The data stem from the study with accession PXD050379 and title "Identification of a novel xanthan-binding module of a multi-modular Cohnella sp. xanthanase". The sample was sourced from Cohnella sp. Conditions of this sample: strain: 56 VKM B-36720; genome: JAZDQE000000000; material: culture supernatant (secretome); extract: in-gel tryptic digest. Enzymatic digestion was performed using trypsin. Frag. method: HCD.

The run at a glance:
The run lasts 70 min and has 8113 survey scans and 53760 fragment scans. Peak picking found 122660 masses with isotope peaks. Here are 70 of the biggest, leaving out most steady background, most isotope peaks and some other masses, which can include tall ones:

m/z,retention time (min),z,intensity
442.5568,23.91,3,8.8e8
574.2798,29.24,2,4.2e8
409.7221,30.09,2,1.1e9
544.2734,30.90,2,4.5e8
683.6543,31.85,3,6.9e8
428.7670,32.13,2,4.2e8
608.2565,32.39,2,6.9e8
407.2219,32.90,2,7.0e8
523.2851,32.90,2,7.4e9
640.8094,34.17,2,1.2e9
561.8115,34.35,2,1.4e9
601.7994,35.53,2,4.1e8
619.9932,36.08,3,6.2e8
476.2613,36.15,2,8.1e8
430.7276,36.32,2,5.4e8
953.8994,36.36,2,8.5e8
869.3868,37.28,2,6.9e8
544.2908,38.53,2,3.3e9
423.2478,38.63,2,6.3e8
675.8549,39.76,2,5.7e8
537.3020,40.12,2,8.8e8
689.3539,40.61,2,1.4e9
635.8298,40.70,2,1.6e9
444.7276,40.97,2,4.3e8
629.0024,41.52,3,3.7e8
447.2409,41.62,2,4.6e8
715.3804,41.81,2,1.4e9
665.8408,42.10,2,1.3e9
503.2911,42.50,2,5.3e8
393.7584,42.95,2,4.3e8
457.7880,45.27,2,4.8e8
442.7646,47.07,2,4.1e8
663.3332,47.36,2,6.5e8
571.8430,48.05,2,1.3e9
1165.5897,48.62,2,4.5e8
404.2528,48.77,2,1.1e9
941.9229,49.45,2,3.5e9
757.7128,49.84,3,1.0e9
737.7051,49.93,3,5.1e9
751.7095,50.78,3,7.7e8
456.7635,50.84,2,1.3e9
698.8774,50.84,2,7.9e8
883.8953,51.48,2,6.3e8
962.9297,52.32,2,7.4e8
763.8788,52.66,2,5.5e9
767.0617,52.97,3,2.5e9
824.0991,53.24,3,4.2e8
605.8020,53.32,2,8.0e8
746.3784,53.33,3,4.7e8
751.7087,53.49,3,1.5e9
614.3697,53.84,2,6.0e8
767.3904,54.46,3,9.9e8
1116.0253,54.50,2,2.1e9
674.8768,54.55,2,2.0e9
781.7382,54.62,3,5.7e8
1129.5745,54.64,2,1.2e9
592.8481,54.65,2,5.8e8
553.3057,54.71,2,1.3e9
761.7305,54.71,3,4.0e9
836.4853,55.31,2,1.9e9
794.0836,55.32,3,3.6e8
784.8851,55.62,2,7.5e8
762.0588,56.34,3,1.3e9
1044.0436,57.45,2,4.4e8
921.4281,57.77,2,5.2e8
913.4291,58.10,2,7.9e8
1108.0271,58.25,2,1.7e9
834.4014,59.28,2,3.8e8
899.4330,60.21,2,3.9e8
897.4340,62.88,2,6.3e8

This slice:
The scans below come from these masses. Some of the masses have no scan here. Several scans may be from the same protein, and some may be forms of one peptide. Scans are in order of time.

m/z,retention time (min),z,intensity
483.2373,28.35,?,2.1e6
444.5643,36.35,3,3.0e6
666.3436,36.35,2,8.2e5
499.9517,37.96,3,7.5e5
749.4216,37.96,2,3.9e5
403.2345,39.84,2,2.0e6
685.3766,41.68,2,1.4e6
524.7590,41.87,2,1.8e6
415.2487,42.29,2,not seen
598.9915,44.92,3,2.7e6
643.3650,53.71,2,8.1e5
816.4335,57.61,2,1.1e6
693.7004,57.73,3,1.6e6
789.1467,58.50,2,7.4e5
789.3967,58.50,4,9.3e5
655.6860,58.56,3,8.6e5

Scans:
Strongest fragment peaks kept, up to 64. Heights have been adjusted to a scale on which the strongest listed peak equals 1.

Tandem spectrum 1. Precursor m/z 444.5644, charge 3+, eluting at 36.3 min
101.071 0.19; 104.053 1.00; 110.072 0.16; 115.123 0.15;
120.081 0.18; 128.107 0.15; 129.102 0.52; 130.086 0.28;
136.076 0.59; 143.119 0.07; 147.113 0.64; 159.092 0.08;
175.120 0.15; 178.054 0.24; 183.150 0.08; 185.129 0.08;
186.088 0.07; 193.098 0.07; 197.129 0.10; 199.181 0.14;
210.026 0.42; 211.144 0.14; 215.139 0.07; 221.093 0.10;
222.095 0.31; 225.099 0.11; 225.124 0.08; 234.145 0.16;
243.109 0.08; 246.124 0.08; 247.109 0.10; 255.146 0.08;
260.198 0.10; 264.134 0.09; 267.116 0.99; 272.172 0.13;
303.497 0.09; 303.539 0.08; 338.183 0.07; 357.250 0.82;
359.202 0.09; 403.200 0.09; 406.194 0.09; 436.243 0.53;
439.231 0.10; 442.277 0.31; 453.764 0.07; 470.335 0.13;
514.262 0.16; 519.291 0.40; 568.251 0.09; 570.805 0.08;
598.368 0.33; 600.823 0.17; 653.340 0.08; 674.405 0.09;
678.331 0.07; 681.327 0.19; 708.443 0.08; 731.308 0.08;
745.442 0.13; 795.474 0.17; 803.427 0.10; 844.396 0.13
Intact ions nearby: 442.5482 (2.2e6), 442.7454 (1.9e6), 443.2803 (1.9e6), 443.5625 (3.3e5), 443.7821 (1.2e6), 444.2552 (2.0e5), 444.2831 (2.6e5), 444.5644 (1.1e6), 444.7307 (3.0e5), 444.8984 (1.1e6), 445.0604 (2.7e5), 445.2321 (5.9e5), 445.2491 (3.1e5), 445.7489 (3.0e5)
What it could be:
1. MYGGQSTHIPLK: 0.99
Protein: Protein translocase subunit SecY (secY, A0ABT6T9B1, Cohnella hashimotonis)
Labelled peaks: 101.071 immonium Q; 104.053 immonium M; 110.072 immonium H; 129.102 y1-H2O; 130.086 y1-NH3; 136.076 immonium Y; 147.113 y1; 183.150 internal IP-CO; 186.088 internal GQ; 193.098 internal YG-CO; 211.144 internal IP; 221.093 internal YG; 243.109 internal GGQ; 260.198 y2; 267.116 a2; 357.250 y3; 439.231 internal STHI; 470.335 y4; 519.291 y10(2+); 600.823 y11(2+); 708.443 y6; 795.474 y7

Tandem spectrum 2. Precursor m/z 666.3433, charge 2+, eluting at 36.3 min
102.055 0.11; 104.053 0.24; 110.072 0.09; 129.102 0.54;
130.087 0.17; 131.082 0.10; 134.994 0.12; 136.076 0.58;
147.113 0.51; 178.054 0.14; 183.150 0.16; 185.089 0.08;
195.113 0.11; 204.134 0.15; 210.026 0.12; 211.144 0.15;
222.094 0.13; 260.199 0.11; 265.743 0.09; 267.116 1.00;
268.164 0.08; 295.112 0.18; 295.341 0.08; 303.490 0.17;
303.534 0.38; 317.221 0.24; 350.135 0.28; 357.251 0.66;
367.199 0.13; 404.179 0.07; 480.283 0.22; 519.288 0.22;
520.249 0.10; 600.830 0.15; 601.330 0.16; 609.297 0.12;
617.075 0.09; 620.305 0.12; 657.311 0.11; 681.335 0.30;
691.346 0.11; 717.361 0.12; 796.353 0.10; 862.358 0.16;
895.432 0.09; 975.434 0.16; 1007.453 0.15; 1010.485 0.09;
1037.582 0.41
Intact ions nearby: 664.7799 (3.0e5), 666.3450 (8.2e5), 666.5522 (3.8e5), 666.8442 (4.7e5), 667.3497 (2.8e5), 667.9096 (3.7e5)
The same neutral mass as scan 1, in a different charge state and at about the same time. Recurring here: scan 1's y1, y2, y3, y10(2+) and y11(2+).
What it could be:
1. MYGGQSTHIPLK: 0.99
Protein: Protein translocase subunit SecY (secY, A0ABT6T9B1, Cohnella hashimotonis)
Labelled peaks: 104.053 immonium M; 110.072 immonium H; 129.102 y1-H2O; 130.087 y1-NH3; 136.076 immonium Y; 147.113 y1; 183.150 internal IP-CO; 211.144 internal IP; 260.199 y2; 267.116 a2; 295.112 b2; 357.251 y3; 519.288 y10(2+); 600.830 y11(2+); 601.330 y11(2+) M+1; 862.358 b8; 975.434 b9; 1037.582 y10

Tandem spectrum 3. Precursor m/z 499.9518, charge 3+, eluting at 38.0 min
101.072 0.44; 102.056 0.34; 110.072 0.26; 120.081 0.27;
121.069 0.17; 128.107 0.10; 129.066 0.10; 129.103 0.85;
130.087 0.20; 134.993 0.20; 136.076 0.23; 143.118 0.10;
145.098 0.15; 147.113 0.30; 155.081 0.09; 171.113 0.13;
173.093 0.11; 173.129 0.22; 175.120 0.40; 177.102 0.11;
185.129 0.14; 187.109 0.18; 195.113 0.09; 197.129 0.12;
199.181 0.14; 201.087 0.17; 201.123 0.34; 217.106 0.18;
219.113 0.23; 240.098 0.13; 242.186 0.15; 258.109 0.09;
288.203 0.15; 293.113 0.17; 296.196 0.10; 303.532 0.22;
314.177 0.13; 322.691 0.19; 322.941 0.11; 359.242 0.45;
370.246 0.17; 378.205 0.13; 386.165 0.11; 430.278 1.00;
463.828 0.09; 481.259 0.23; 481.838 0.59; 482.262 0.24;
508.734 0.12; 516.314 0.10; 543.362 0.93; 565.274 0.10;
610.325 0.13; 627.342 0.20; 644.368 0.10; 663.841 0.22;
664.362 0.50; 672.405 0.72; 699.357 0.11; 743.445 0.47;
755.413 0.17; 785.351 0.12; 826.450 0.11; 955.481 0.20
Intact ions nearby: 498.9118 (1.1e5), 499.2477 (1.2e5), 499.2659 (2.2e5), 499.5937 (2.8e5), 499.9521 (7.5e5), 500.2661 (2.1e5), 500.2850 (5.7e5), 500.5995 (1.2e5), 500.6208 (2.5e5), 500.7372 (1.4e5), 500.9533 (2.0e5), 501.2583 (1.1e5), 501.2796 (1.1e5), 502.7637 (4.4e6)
What it could be:
1. KIQEQQAELAAIR: 0.99
Protein: Peptide chain release factor 2 (prfB, A0ABT6TU88, Cohnella hashimotonis)
Labelled peaks: 101.072 immonium Q; 102.056 immonium E; 175.120 y1; 242.186 b2; 288.203 y2; 314.177 b5(2+); 359.242 y3; 370.246 b3; 378.205 b6(2+); 386.165 internal QEQ; 430.278 y4; 482.262 b4-NH3; 543.362 y5; 610.325 b5-NH3; 627.342 b5; 672.405 y6; 743.445 y7; 755.413 b6; 826.450 b7; 955.481 b8

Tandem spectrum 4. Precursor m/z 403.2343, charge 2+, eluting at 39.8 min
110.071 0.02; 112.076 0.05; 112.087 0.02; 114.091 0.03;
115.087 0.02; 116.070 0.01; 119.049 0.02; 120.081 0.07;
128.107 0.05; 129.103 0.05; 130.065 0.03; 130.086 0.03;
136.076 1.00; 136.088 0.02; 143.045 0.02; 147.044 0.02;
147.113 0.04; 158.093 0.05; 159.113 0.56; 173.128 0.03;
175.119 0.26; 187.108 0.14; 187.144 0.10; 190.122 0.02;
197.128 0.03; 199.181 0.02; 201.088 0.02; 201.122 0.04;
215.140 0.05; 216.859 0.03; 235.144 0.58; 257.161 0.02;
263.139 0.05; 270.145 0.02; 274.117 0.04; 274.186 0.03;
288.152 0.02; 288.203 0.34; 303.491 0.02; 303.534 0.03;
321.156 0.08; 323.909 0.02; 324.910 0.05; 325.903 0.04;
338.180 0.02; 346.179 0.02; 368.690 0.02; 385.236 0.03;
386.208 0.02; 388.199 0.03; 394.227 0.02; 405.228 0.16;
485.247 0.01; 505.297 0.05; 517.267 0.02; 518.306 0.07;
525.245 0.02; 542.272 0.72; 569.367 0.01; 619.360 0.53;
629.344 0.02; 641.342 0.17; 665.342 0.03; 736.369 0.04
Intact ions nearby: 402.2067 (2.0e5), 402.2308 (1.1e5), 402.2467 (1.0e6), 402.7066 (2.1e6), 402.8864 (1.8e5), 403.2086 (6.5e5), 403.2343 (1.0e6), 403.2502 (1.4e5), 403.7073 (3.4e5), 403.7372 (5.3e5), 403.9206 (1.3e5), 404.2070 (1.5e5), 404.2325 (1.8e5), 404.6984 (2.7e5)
What it could be:
1. SVTIMVR: 0.98
Protein: Peptide chain release factor 2 (prfB, A0ABT6TU88, Cohnella hashimotonis)
Labelled peaks: 112.087 immonium R-NH3; 158.093 y1-NH3; 159.113 a2; 175.119 y1; 187.108 b2; 257.161 y2-NH3; 270.145 b3-H2O; 274.186 y2; 288.152 b3; 346.179 internal TIM; 388.199 y3-NH3; 394.227 p-H2O(2+); 405.228 y3; 518.306 y4; 619.360 y5

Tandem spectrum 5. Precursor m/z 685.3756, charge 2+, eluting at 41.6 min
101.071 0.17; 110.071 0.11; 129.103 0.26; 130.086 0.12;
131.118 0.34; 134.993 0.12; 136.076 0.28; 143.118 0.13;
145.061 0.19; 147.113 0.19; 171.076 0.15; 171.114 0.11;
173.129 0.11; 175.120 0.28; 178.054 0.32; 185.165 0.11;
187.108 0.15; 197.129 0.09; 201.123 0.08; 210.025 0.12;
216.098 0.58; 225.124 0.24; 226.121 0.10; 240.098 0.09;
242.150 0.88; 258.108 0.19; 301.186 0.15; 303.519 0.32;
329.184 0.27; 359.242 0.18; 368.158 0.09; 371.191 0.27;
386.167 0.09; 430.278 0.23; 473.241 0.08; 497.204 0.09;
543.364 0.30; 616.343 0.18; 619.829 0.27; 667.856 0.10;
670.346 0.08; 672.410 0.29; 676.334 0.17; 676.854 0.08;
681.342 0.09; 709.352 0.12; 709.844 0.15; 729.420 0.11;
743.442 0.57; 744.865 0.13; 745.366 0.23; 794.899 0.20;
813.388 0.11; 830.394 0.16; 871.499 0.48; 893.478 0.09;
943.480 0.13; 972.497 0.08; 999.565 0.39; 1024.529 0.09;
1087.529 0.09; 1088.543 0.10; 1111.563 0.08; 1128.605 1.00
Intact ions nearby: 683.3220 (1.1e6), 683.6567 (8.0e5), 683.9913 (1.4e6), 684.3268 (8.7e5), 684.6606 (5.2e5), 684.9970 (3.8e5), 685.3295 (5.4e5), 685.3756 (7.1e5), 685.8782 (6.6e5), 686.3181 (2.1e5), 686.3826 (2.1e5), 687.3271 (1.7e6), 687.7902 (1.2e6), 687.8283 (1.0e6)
Against scan 3, the neutral mass is about 128.10 Da lighter. The peaks in common include that scan's y1, y3, y4, y5, y6 and y7. Shifted by that mass: scan 3's b3 to 242.150 (b2 here).
What it could be:
1. IQEQQAELAAIR: 0.99
Protein: Peptide chain release factor 2 (prfB, A0ABT6TU88, Cohnella hashimotonis)
Labelled peaks: 101.071 immonium Q; 175.120 y1; 225.124 b2-NH3; 240.098 internal QE-H2O; 242.150 b2; 258.108 internal QE; 359.242 y3; 368.158 internal QEQ-H2O; 371.191 b3; 386.167 internal QEQ; 430.278 y4; 543.364 y5; 619.829 y11-H2O(2+); 672.410 y6; 676.854 p-NH3(2+); 743.442 y7; 871.499 y8; 999.565 y9; 1111.563 y10-NH3; 1128.605 y10

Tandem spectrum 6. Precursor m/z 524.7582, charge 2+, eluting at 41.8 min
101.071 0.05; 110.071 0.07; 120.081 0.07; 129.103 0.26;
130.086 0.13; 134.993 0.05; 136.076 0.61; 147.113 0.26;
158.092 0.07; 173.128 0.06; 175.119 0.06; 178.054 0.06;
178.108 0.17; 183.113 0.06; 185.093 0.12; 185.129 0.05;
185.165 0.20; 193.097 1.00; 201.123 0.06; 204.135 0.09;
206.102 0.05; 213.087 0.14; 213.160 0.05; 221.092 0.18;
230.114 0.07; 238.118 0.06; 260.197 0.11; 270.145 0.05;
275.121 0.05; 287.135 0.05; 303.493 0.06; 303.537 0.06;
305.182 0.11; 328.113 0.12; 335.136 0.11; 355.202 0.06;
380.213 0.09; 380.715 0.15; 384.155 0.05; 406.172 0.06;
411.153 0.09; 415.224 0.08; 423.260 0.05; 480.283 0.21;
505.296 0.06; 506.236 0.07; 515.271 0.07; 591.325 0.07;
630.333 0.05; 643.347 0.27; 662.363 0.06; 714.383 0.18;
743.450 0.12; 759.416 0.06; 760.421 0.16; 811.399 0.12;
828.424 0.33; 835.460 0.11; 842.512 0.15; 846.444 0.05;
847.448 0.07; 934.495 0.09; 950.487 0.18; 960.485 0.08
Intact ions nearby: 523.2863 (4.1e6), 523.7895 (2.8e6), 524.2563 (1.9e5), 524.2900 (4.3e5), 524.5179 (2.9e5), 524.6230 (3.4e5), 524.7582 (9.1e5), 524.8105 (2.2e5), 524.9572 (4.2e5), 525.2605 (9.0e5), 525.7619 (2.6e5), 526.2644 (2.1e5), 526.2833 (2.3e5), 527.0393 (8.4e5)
What it could be:
1. GYNAYGYLK: 0.99
Protein: Peptide chain release factor 2 (prfB, A0ABT6TU88, Cohnella hashimotonis)
Labelled peaks: 129.103 y1-H2O; 130.086 y1-NH3; 136.076 immonium Y; 147.113 y1; 193.097 a2; 221.092 b2; 260.197 y2; 335.136 b3; 384.155 internal YGY; 406.172 b4; 423.260 y3; 480.283 y4; 643.347 y5; 714.383 y6; 811.399 y7-NH3; 828.424 y7

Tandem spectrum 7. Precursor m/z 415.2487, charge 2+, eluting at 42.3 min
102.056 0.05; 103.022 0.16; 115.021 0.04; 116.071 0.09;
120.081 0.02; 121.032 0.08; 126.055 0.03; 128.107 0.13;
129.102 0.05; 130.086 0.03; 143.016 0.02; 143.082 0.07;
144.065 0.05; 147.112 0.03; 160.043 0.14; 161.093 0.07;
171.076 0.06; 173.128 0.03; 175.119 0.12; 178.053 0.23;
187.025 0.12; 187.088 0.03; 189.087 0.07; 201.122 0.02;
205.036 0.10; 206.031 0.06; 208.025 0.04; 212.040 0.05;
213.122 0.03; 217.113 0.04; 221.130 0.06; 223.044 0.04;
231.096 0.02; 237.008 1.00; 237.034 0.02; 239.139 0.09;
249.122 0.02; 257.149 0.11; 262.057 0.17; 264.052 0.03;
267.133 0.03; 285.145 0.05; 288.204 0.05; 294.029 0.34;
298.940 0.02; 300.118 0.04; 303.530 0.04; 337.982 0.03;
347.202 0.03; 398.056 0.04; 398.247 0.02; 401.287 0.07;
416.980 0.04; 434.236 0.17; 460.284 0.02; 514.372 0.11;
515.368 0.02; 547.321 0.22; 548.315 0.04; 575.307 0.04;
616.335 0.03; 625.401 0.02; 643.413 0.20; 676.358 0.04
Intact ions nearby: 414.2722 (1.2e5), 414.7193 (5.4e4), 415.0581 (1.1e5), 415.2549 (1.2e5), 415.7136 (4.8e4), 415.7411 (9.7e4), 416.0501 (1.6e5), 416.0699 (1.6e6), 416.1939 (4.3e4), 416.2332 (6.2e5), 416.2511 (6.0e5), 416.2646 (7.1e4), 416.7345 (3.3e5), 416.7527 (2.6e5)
What it could be: not identified

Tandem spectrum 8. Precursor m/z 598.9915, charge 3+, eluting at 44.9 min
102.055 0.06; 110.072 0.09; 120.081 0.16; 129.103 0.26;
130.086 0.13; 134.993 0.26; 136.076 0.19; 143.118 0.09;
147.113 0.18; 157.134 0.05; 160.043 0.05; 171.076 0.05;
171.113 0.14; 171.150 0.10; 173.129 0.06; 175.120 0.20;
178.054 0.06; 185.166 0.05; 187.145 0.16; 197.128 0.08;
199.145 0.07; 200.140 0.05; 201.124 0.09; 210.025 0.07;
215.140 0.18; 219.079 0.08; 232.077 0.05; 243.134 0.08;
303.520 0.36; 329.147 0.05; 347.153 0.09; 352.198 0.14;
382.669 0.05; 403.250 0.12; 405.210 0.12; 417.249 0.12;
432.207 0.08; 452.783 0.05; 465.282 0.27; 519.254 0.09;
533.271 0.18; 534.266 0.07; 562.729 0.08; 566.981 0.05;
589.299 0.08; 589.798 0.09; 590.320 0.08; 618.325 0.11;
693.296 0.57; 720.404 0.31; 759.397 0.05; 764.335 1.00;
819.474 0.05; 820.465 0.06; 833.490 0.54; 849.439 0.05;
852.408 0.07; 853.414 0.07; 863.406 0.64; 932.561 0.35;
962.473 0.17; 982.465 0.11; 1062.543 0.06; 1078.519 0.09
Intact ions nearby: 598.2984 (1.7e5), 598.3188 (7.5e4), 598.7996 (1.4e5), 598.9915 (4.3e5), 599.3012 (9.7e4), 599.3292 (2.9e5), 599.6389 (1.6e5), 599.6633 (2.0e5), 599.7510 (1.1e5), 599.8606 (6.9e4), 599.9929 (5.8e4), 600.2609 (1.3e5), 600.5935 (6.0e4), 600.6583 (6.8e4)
What it could be:
1. LTHLPTGIVVAC[+57.0215]QTER: 0.99
Protein: Peptide chain release factor 2 (prfB, A0ABT6TU88, Cohnella hashimotonis)
Labelled peaks: 102.055 immonium E; 110.072 immonium H; 143.118 internal GI-CO; 171.113 internal GI; 171.150 internal VV-CO; 175.120 y1; 187.145 a2; 197.128 b2-H2O; 199.145 internal VV; 215.140 b2; 232.077 internal AC[+57.0215]; 347.153 y5(2+); 352.198 b3; 382.669 y6(2+); 405.210 y3; 417.249 b8(2+); 432.207 y7(2+); 465.282 b4; 533.271 y4; 693.296 y5; 720.404 b7; 764.335 y6; 833.490 b8; 863.406 y7; 932.561 b9; 962.473 y8

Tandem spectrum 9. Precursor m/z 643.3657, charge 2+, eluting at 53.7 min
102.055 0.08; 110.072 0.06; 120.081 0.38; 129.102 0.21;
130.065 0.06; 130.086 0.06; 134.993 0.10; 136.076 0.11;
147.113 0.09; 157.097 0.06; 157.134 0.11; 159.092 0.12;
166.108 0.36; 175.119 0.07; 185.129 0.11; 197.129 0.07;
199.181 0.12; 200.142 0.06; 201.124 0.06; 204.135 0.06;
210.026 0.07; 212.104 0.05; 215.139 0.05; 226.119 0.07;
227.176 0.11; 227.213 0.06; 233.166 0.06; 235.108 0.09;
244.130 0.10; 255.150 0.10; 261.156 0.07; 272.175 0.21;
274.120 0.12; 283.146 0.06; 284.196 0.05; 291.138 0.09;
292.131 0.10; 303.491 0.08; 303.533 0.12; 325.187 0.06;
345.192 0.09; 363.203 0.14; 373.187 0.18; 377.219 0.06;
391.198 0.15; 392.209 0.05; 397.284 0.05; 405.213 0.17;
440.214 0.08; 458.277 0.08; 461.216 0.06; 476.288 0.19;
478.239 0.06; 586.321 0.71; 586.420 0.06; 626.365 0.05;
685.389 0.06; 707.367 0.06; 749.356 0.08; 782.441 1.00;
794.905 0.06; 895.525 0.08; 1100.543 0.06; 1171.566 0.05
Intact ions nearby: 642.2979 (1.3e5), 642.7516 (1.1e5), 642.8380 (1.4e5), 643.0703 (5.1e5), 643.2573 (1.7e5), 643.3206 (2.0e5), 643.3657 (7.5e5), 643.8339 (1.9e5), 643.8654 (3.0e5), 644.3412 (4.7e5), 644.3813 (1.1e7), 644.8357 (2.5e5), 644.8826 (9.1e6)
What it could be:
1. VGSFIPVPNIDK: 0.95
Protein: Protein translocase subunit SecY (secY, A0ABT6T9B1, Cohnella hashimotonis)
Labelled peaks: 120.081 immonium F; 129.102 a2; 130.086 y1-NH3; 147.113 y1; 157.097 b2; 197.129 internal PV; 212.104 internal PN; 226.119 b3-H2O; 235.108 internal SF; 244.130 b3; 274.120 internal GSF-H2O; 292.131 internal GSF; 325.187 internal PNI; 363.203 a4; 373.187 b4-H2O; 391.198 b4; 405.213 internal GSFI; 440.214 internal PNID; 586.321 y5; 685.389 y6; 782.441 y7; 895.525 y8

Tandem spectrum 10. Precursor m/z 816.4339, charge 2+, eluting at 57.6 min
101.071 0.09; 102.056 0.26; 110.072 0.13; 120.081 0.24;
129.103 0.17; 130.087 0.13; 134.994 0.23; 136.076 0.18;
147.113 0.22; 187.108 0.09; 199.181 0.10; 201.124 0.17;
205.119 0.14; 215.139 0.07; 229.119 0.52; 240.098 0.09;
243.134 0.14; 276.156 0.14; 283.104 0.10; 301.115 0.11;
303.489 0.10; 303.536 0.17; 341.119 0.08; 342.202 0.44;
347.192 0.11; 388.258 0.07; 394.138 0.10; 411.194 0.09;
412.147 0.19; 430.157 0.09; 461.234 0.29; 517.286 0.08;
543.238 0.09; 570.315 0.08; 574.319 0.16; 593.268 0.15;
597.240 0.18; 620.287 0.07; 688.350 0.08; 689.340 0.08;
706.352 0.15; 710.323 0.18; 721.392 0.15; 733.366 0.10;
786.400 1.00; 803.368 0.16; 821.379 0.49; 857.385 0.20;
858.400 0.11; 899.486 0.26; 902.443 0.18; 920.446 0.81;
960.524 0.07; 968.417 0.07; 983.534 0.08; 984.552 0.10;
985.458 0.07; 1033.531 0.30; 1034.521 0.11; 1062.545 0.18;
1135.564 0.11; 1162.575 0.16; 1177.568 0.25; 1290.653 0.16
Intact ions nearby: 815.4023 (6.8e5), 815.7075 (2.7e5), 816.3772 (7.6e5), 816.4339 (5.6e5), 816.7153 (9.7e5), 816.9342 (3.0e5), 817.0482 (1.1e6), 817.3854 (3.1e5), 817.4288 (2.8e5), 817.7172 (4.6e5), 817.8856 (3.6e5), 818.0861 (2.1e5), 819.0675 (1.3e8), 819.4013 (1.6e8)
What it could be:
1. VELLDYLPGDEAGIK: 0.98
Protein: Peptide chain release factor 2 (prfB, A0ABT6TU88, Cohnella hashimotonis)
Labelled peaks: 102.056 immonium E; 129.103 y1-H2O; 130.087 y1-NH3; 136.076 immonium Y; 147.113 y1; 201.124 a2; 229.119 b2; 342.202 b3; 388.258 y4; 570.315 b5; 689.340 y7; 733.366 b6; 786.400 y8; 899.486 y9; 1062.545 y10; 1177.568 y11; 1290.653 y12

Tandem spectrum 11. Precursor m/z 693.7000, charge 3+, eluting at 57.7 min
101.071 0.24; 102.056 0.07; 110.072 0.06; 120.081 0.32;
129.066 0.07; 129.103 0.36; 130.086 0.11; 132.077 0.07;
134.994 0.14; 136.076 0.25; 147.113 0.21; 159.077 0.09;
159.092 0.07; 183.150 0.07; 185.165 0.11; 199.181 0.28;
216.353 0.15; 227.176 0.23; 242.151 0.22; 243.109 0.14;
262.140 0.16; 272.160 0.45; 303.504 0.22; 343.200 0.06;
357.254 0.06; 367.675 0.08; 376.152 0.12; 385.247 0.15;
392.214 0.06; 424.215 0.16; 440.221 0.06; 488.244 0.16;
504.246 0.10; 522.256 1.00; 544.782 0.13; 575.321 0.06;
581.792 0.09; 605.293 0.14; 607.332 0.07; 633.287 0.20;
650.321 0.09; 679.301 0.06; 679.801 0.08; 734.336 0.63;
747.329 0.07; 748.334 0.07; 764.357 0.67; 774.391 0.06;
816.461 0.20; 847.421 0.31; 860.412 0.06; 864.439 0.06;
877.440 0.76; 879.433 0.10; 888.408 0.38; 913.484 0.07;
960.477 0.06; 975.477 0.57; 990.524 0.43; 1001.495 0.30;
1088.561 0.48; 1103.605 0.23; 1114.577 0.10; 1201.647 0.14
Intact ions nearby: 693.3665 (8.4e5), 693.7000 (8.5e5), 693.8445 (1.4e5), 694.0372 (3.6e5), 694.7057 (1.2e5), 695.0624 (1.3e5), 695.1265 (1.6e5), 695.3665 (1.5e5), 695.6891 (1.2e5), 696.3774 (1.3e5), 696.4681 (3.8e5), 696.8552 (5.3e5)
What it could be:
1. KVDDFELQLLLNQPYDK selected as M+1: 0.99
Protein: Peptide chain release factor 2 (prfB, A0ABT6TU88, Cohnella hashimotonis)
Labelled peaks: 101.071 immonium Q; 102.056 immonium E; 120.081 immonium F; 129.103 y1-H2O; 130.086 y1-NH3; 136.076 immonium Y; 147.113 y1; 199.181 internal LL-CO; 227.176 internal LL; 242.151 internal LQ; 243.109 internal NQ; 262.140 y2; 343.200 b3; 367.675 b6(2+); 376.152 internal PYD; 424.215 b7(2+); 440.221 b4-H2O; 488.244 b8(2+); 504.246 y4-H2O; 522.256 y4; 544.782 b9(2+); 605.293 b5; 607.332 y10-H2O(2+); 633.287 y5-NH3; 650.321 y5; 734.336 b6; 747.329 y6-NH3; 748.334 y6-NH3 M+1; 764.357 y6; 847.421 b7; 860.412 y7-NH3; 877.440 y7; 975.477 b8; 990.524 y8; 1088.561 b9; 1103.605 y9; 1201.647 b10

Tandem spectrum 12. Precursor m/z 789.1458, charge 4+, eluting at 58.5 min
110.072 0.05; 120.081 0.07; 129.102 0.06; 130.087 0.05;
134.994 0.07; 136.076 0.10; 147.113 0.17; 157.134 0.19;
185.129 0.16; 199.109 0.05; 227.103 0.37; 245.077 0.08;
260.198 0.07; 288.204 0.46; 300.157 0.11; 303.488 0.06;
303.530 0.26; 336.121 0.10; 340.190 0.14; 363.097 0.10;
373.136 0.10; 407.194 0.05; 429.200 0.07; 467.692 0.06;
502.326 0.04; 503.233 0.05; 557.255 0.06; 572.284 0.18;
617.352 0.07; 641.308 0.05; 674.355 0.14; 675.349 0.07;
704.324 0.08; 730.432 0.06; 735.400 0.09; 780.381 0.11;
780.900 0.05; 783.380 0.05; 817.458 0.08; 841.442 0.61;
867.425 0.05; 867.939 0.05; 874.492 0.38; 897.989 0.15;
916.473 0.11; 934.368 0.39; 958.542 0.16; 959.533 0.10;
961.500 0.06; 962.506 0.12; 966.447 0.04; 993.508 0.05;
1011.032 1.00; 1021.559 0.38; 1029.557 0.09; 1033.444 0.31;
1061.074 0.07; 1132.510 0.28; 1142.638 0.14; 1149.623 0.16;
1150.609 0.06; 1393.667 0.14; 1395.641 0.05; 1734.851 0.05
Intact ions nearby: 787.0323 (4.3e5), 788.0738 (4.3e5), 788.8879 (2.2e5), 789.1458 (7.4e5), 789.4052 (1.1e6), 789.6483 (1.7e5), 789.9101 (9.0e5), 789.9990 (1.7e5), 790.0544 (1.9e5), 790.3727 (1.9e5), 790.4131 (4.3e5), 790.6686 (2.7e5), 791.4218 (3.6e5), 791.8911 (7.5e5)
What it could be:
1. HTSFVSC[+57.0215]DVVPEIPDDITIEIRPEDLR selected as M+1: 0.90
Protein: Peptide chain release factor 2 (prfB, A0ABT6TU88, Cohnella hashimotonis)
Labelled peaks: 110.072 immonium H; 120.081 immonium F; 199.109 internal PE-CO; 227.103 internal PE; 245.077 internal ED; 288.204 y2; 363.097 internal SC[+57.0215]D; 467.692 b8(2+); 572.284 b5; 641.308 b6-H2O; 674.355 y17(3+); 735.400 y12(2+); 841.442 y14(2+); 897.989 y15(2+); 934.368 b8; 962.506 y16(2+); 1011.032 y17(2+); 1033.444 b9; 1132.510 b10

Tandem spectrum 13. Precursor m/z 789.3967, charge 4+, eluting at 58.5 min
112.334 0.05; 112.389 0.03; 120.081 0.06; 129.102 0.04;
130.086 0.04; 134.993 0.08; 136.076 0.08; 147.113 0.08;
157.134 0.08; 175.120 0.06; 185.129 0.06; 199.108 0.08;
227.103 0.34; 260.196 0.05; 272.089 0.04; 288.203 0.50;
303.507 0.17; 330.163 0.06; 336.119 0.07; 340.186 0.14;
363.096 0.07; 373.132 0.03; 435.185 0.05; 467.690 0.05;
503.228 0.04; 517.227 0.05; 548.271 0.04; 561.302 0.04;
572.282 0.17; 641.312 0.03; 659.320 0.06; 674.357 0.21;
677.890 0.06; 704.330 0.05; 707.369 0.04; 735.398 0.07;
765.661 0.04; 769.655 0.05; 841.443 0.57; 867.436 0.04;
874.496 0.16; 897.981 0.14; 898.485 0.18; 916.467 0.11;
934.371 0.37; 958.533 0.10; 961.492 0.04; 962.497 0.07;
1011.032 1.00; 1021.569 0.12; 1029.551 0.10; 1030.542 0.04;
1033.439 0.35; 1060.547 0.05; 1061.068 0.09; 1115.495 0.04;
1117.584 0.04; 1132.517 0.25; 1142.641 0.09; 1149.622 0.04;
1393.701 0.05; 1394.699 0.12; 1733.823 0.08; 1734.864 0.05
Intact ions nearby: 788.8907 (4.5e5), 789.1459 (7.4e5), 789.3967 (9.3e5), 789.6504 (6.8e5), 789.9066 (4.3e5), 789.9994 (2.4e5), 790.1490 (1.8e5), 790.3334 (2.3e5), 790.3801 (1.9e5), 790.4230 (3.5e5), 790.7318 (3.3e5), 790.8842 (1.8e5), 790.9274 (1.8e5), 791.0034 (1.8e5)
What it could be:
1. HTSFVSC[+57.0215]DVVPEIPDDITIEIRPEDLR selected as M+2: 0.90
Protein: Peptide chain release factor 2 (prfB, A0ABT6TU88, Cohnella hashimotonis)
Labelled peaks: 120.081 immonium F; 175.120 y1; 199.108 internal PE-CO; 227.103 internal PE; 288.203 y2; 330.163 b6(2+); 340.186 internal PEI; 363.096 internal SC[+57.0215]D; 467.690 b8(2+); 517.227 b9(2+); 561.302 y14(3+); 572.282 b5; 641.312 b6-H2O; 659.320 b6; 674.357 y17(3+); 677.890 y11(2+); 707.369 y18(3+); 735.398 y12(2+); 841.443 y14(2+); 897.981 y15(2+); 898.485 y15(2+) M+1; 934.371 b8; 962.497 y16(2+); 1011.032 y17(2+); 1033.439 b9; 1060.547 y18(2+); 1132.517 b10

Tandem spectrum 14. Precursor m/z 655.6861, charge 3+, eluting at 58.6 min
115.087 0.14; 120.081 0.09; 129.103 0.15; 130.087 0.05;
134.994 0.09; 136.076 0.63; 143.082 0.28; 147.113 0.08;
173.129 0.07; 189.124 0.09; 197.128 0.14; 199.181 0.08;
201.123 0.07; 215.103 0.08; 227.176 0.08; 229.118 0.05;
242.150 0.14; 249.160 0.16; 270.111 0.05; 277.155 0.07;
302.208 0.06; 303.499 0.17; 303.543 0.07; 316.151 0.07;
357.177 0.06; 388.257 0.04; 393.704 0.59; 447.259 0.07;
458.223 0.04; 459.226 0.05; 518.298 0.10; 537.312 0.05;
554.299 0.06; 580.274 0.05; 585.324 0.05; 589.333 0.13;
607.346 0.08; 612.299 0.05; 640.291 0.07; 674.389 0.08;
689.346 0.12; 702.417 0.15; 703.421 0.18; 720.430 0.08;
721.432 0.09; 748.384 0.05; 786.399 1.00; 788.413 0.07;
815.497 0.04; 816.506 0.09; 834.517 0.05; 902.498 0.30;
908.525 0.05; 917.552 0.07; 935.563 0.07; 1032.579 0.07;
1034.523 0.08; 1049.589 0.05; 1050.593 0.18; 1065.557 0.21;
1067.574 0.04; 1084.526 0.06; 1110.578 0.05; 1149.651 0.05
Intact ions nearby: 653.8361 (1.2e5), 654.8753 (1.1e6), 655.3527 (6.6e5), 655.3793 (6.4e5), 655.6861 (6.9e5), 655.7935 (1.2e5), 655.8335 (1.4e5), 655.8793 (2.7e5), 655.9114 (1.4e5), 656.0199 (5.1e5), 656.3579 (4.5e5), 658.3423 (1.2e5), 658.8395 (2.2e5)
What it could be:
1. GFKVELLDYLPGDEAGIK selected as M+1: 0.90
Protein: Peptide chain release factor 2 (prfB, A0ABT6TU88, Cohnella hashimotonis)
Labelled peaks: 120.081 immonium F; 129.103 y1-H2O; 130.087 y1-NH3; 136.076 immonium Y; 147.113 y1; 199.181 internal LL-CO; 201.123 internal VE-CO; 227.176 internal LL; 229.118 internal VE; 242.150 internal AGI; 249.160 internal YL-CO; 270.111 internal PGD; 277.155 internal YL; 388.257 y4; 393.704 y8(2+); 674.389 b6; 689.346 y7; 786.399 y8; 902.498 b8; 1065.557 b9

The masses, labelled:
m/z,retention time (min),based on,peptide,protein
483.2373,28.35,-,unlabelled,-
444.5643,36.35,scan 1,MYGGQSTHIPLK,secY
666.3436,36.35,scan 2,MYGGQSTHIPLK,secY
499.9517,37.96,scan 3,KIQEQQAELAAIR,prfB
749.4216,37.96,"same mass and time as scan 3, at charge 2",KIQEQQAELAAIR,prfB
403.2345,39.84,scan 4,SVTIMVR,prfB
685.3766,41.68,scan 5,IQEQQAELAAIR,prfB
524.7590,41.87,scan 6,GYNAYGYLK,prfB
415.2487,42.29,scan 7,unlabelled,-
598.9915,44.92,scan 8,LTHLPTGIVVAC[+57.0215]QTER,prfB
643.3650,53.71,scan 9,VGSFIPVPNIDK,secY
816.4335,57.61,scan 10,VELLDYLPGDEAGIK,prfB
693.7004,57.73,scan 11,KVDDFELQLLLNQPYDK selected as M+1,prfB
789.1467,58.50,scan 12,HTSFVSC[+57.0215]DVVPEIPDDITIEIRPEDLR selected as M+1,prfB
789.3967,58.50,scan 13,HTSFVSC[+57.0215]DVVPEIPDDITIEIRPEDLR selected as M+2,prfB
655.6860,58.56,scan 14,GFKVELLDYLPGDEAGIK selected as M+1,prfB

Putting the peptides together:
- Scans 1, 2 and 9: 2 peptides of Protein translocase subunit SecY (secY, A0ABT6T9B1, Cohnella hashimotonis). These scans cover residues 30-41 and 255-266 of its 432 residues.
- Scans 3, 4, 5, 6, 8, 10, 11, 12, 13 and 14: 9 peptides of Peptide chain release factor 2 (prfB, A0ABT6TU88, Cohnella hashimotonis). These scans cover residues 110-126, 161-194, 215-241, 264-279 and 300-312 of its 376 residues.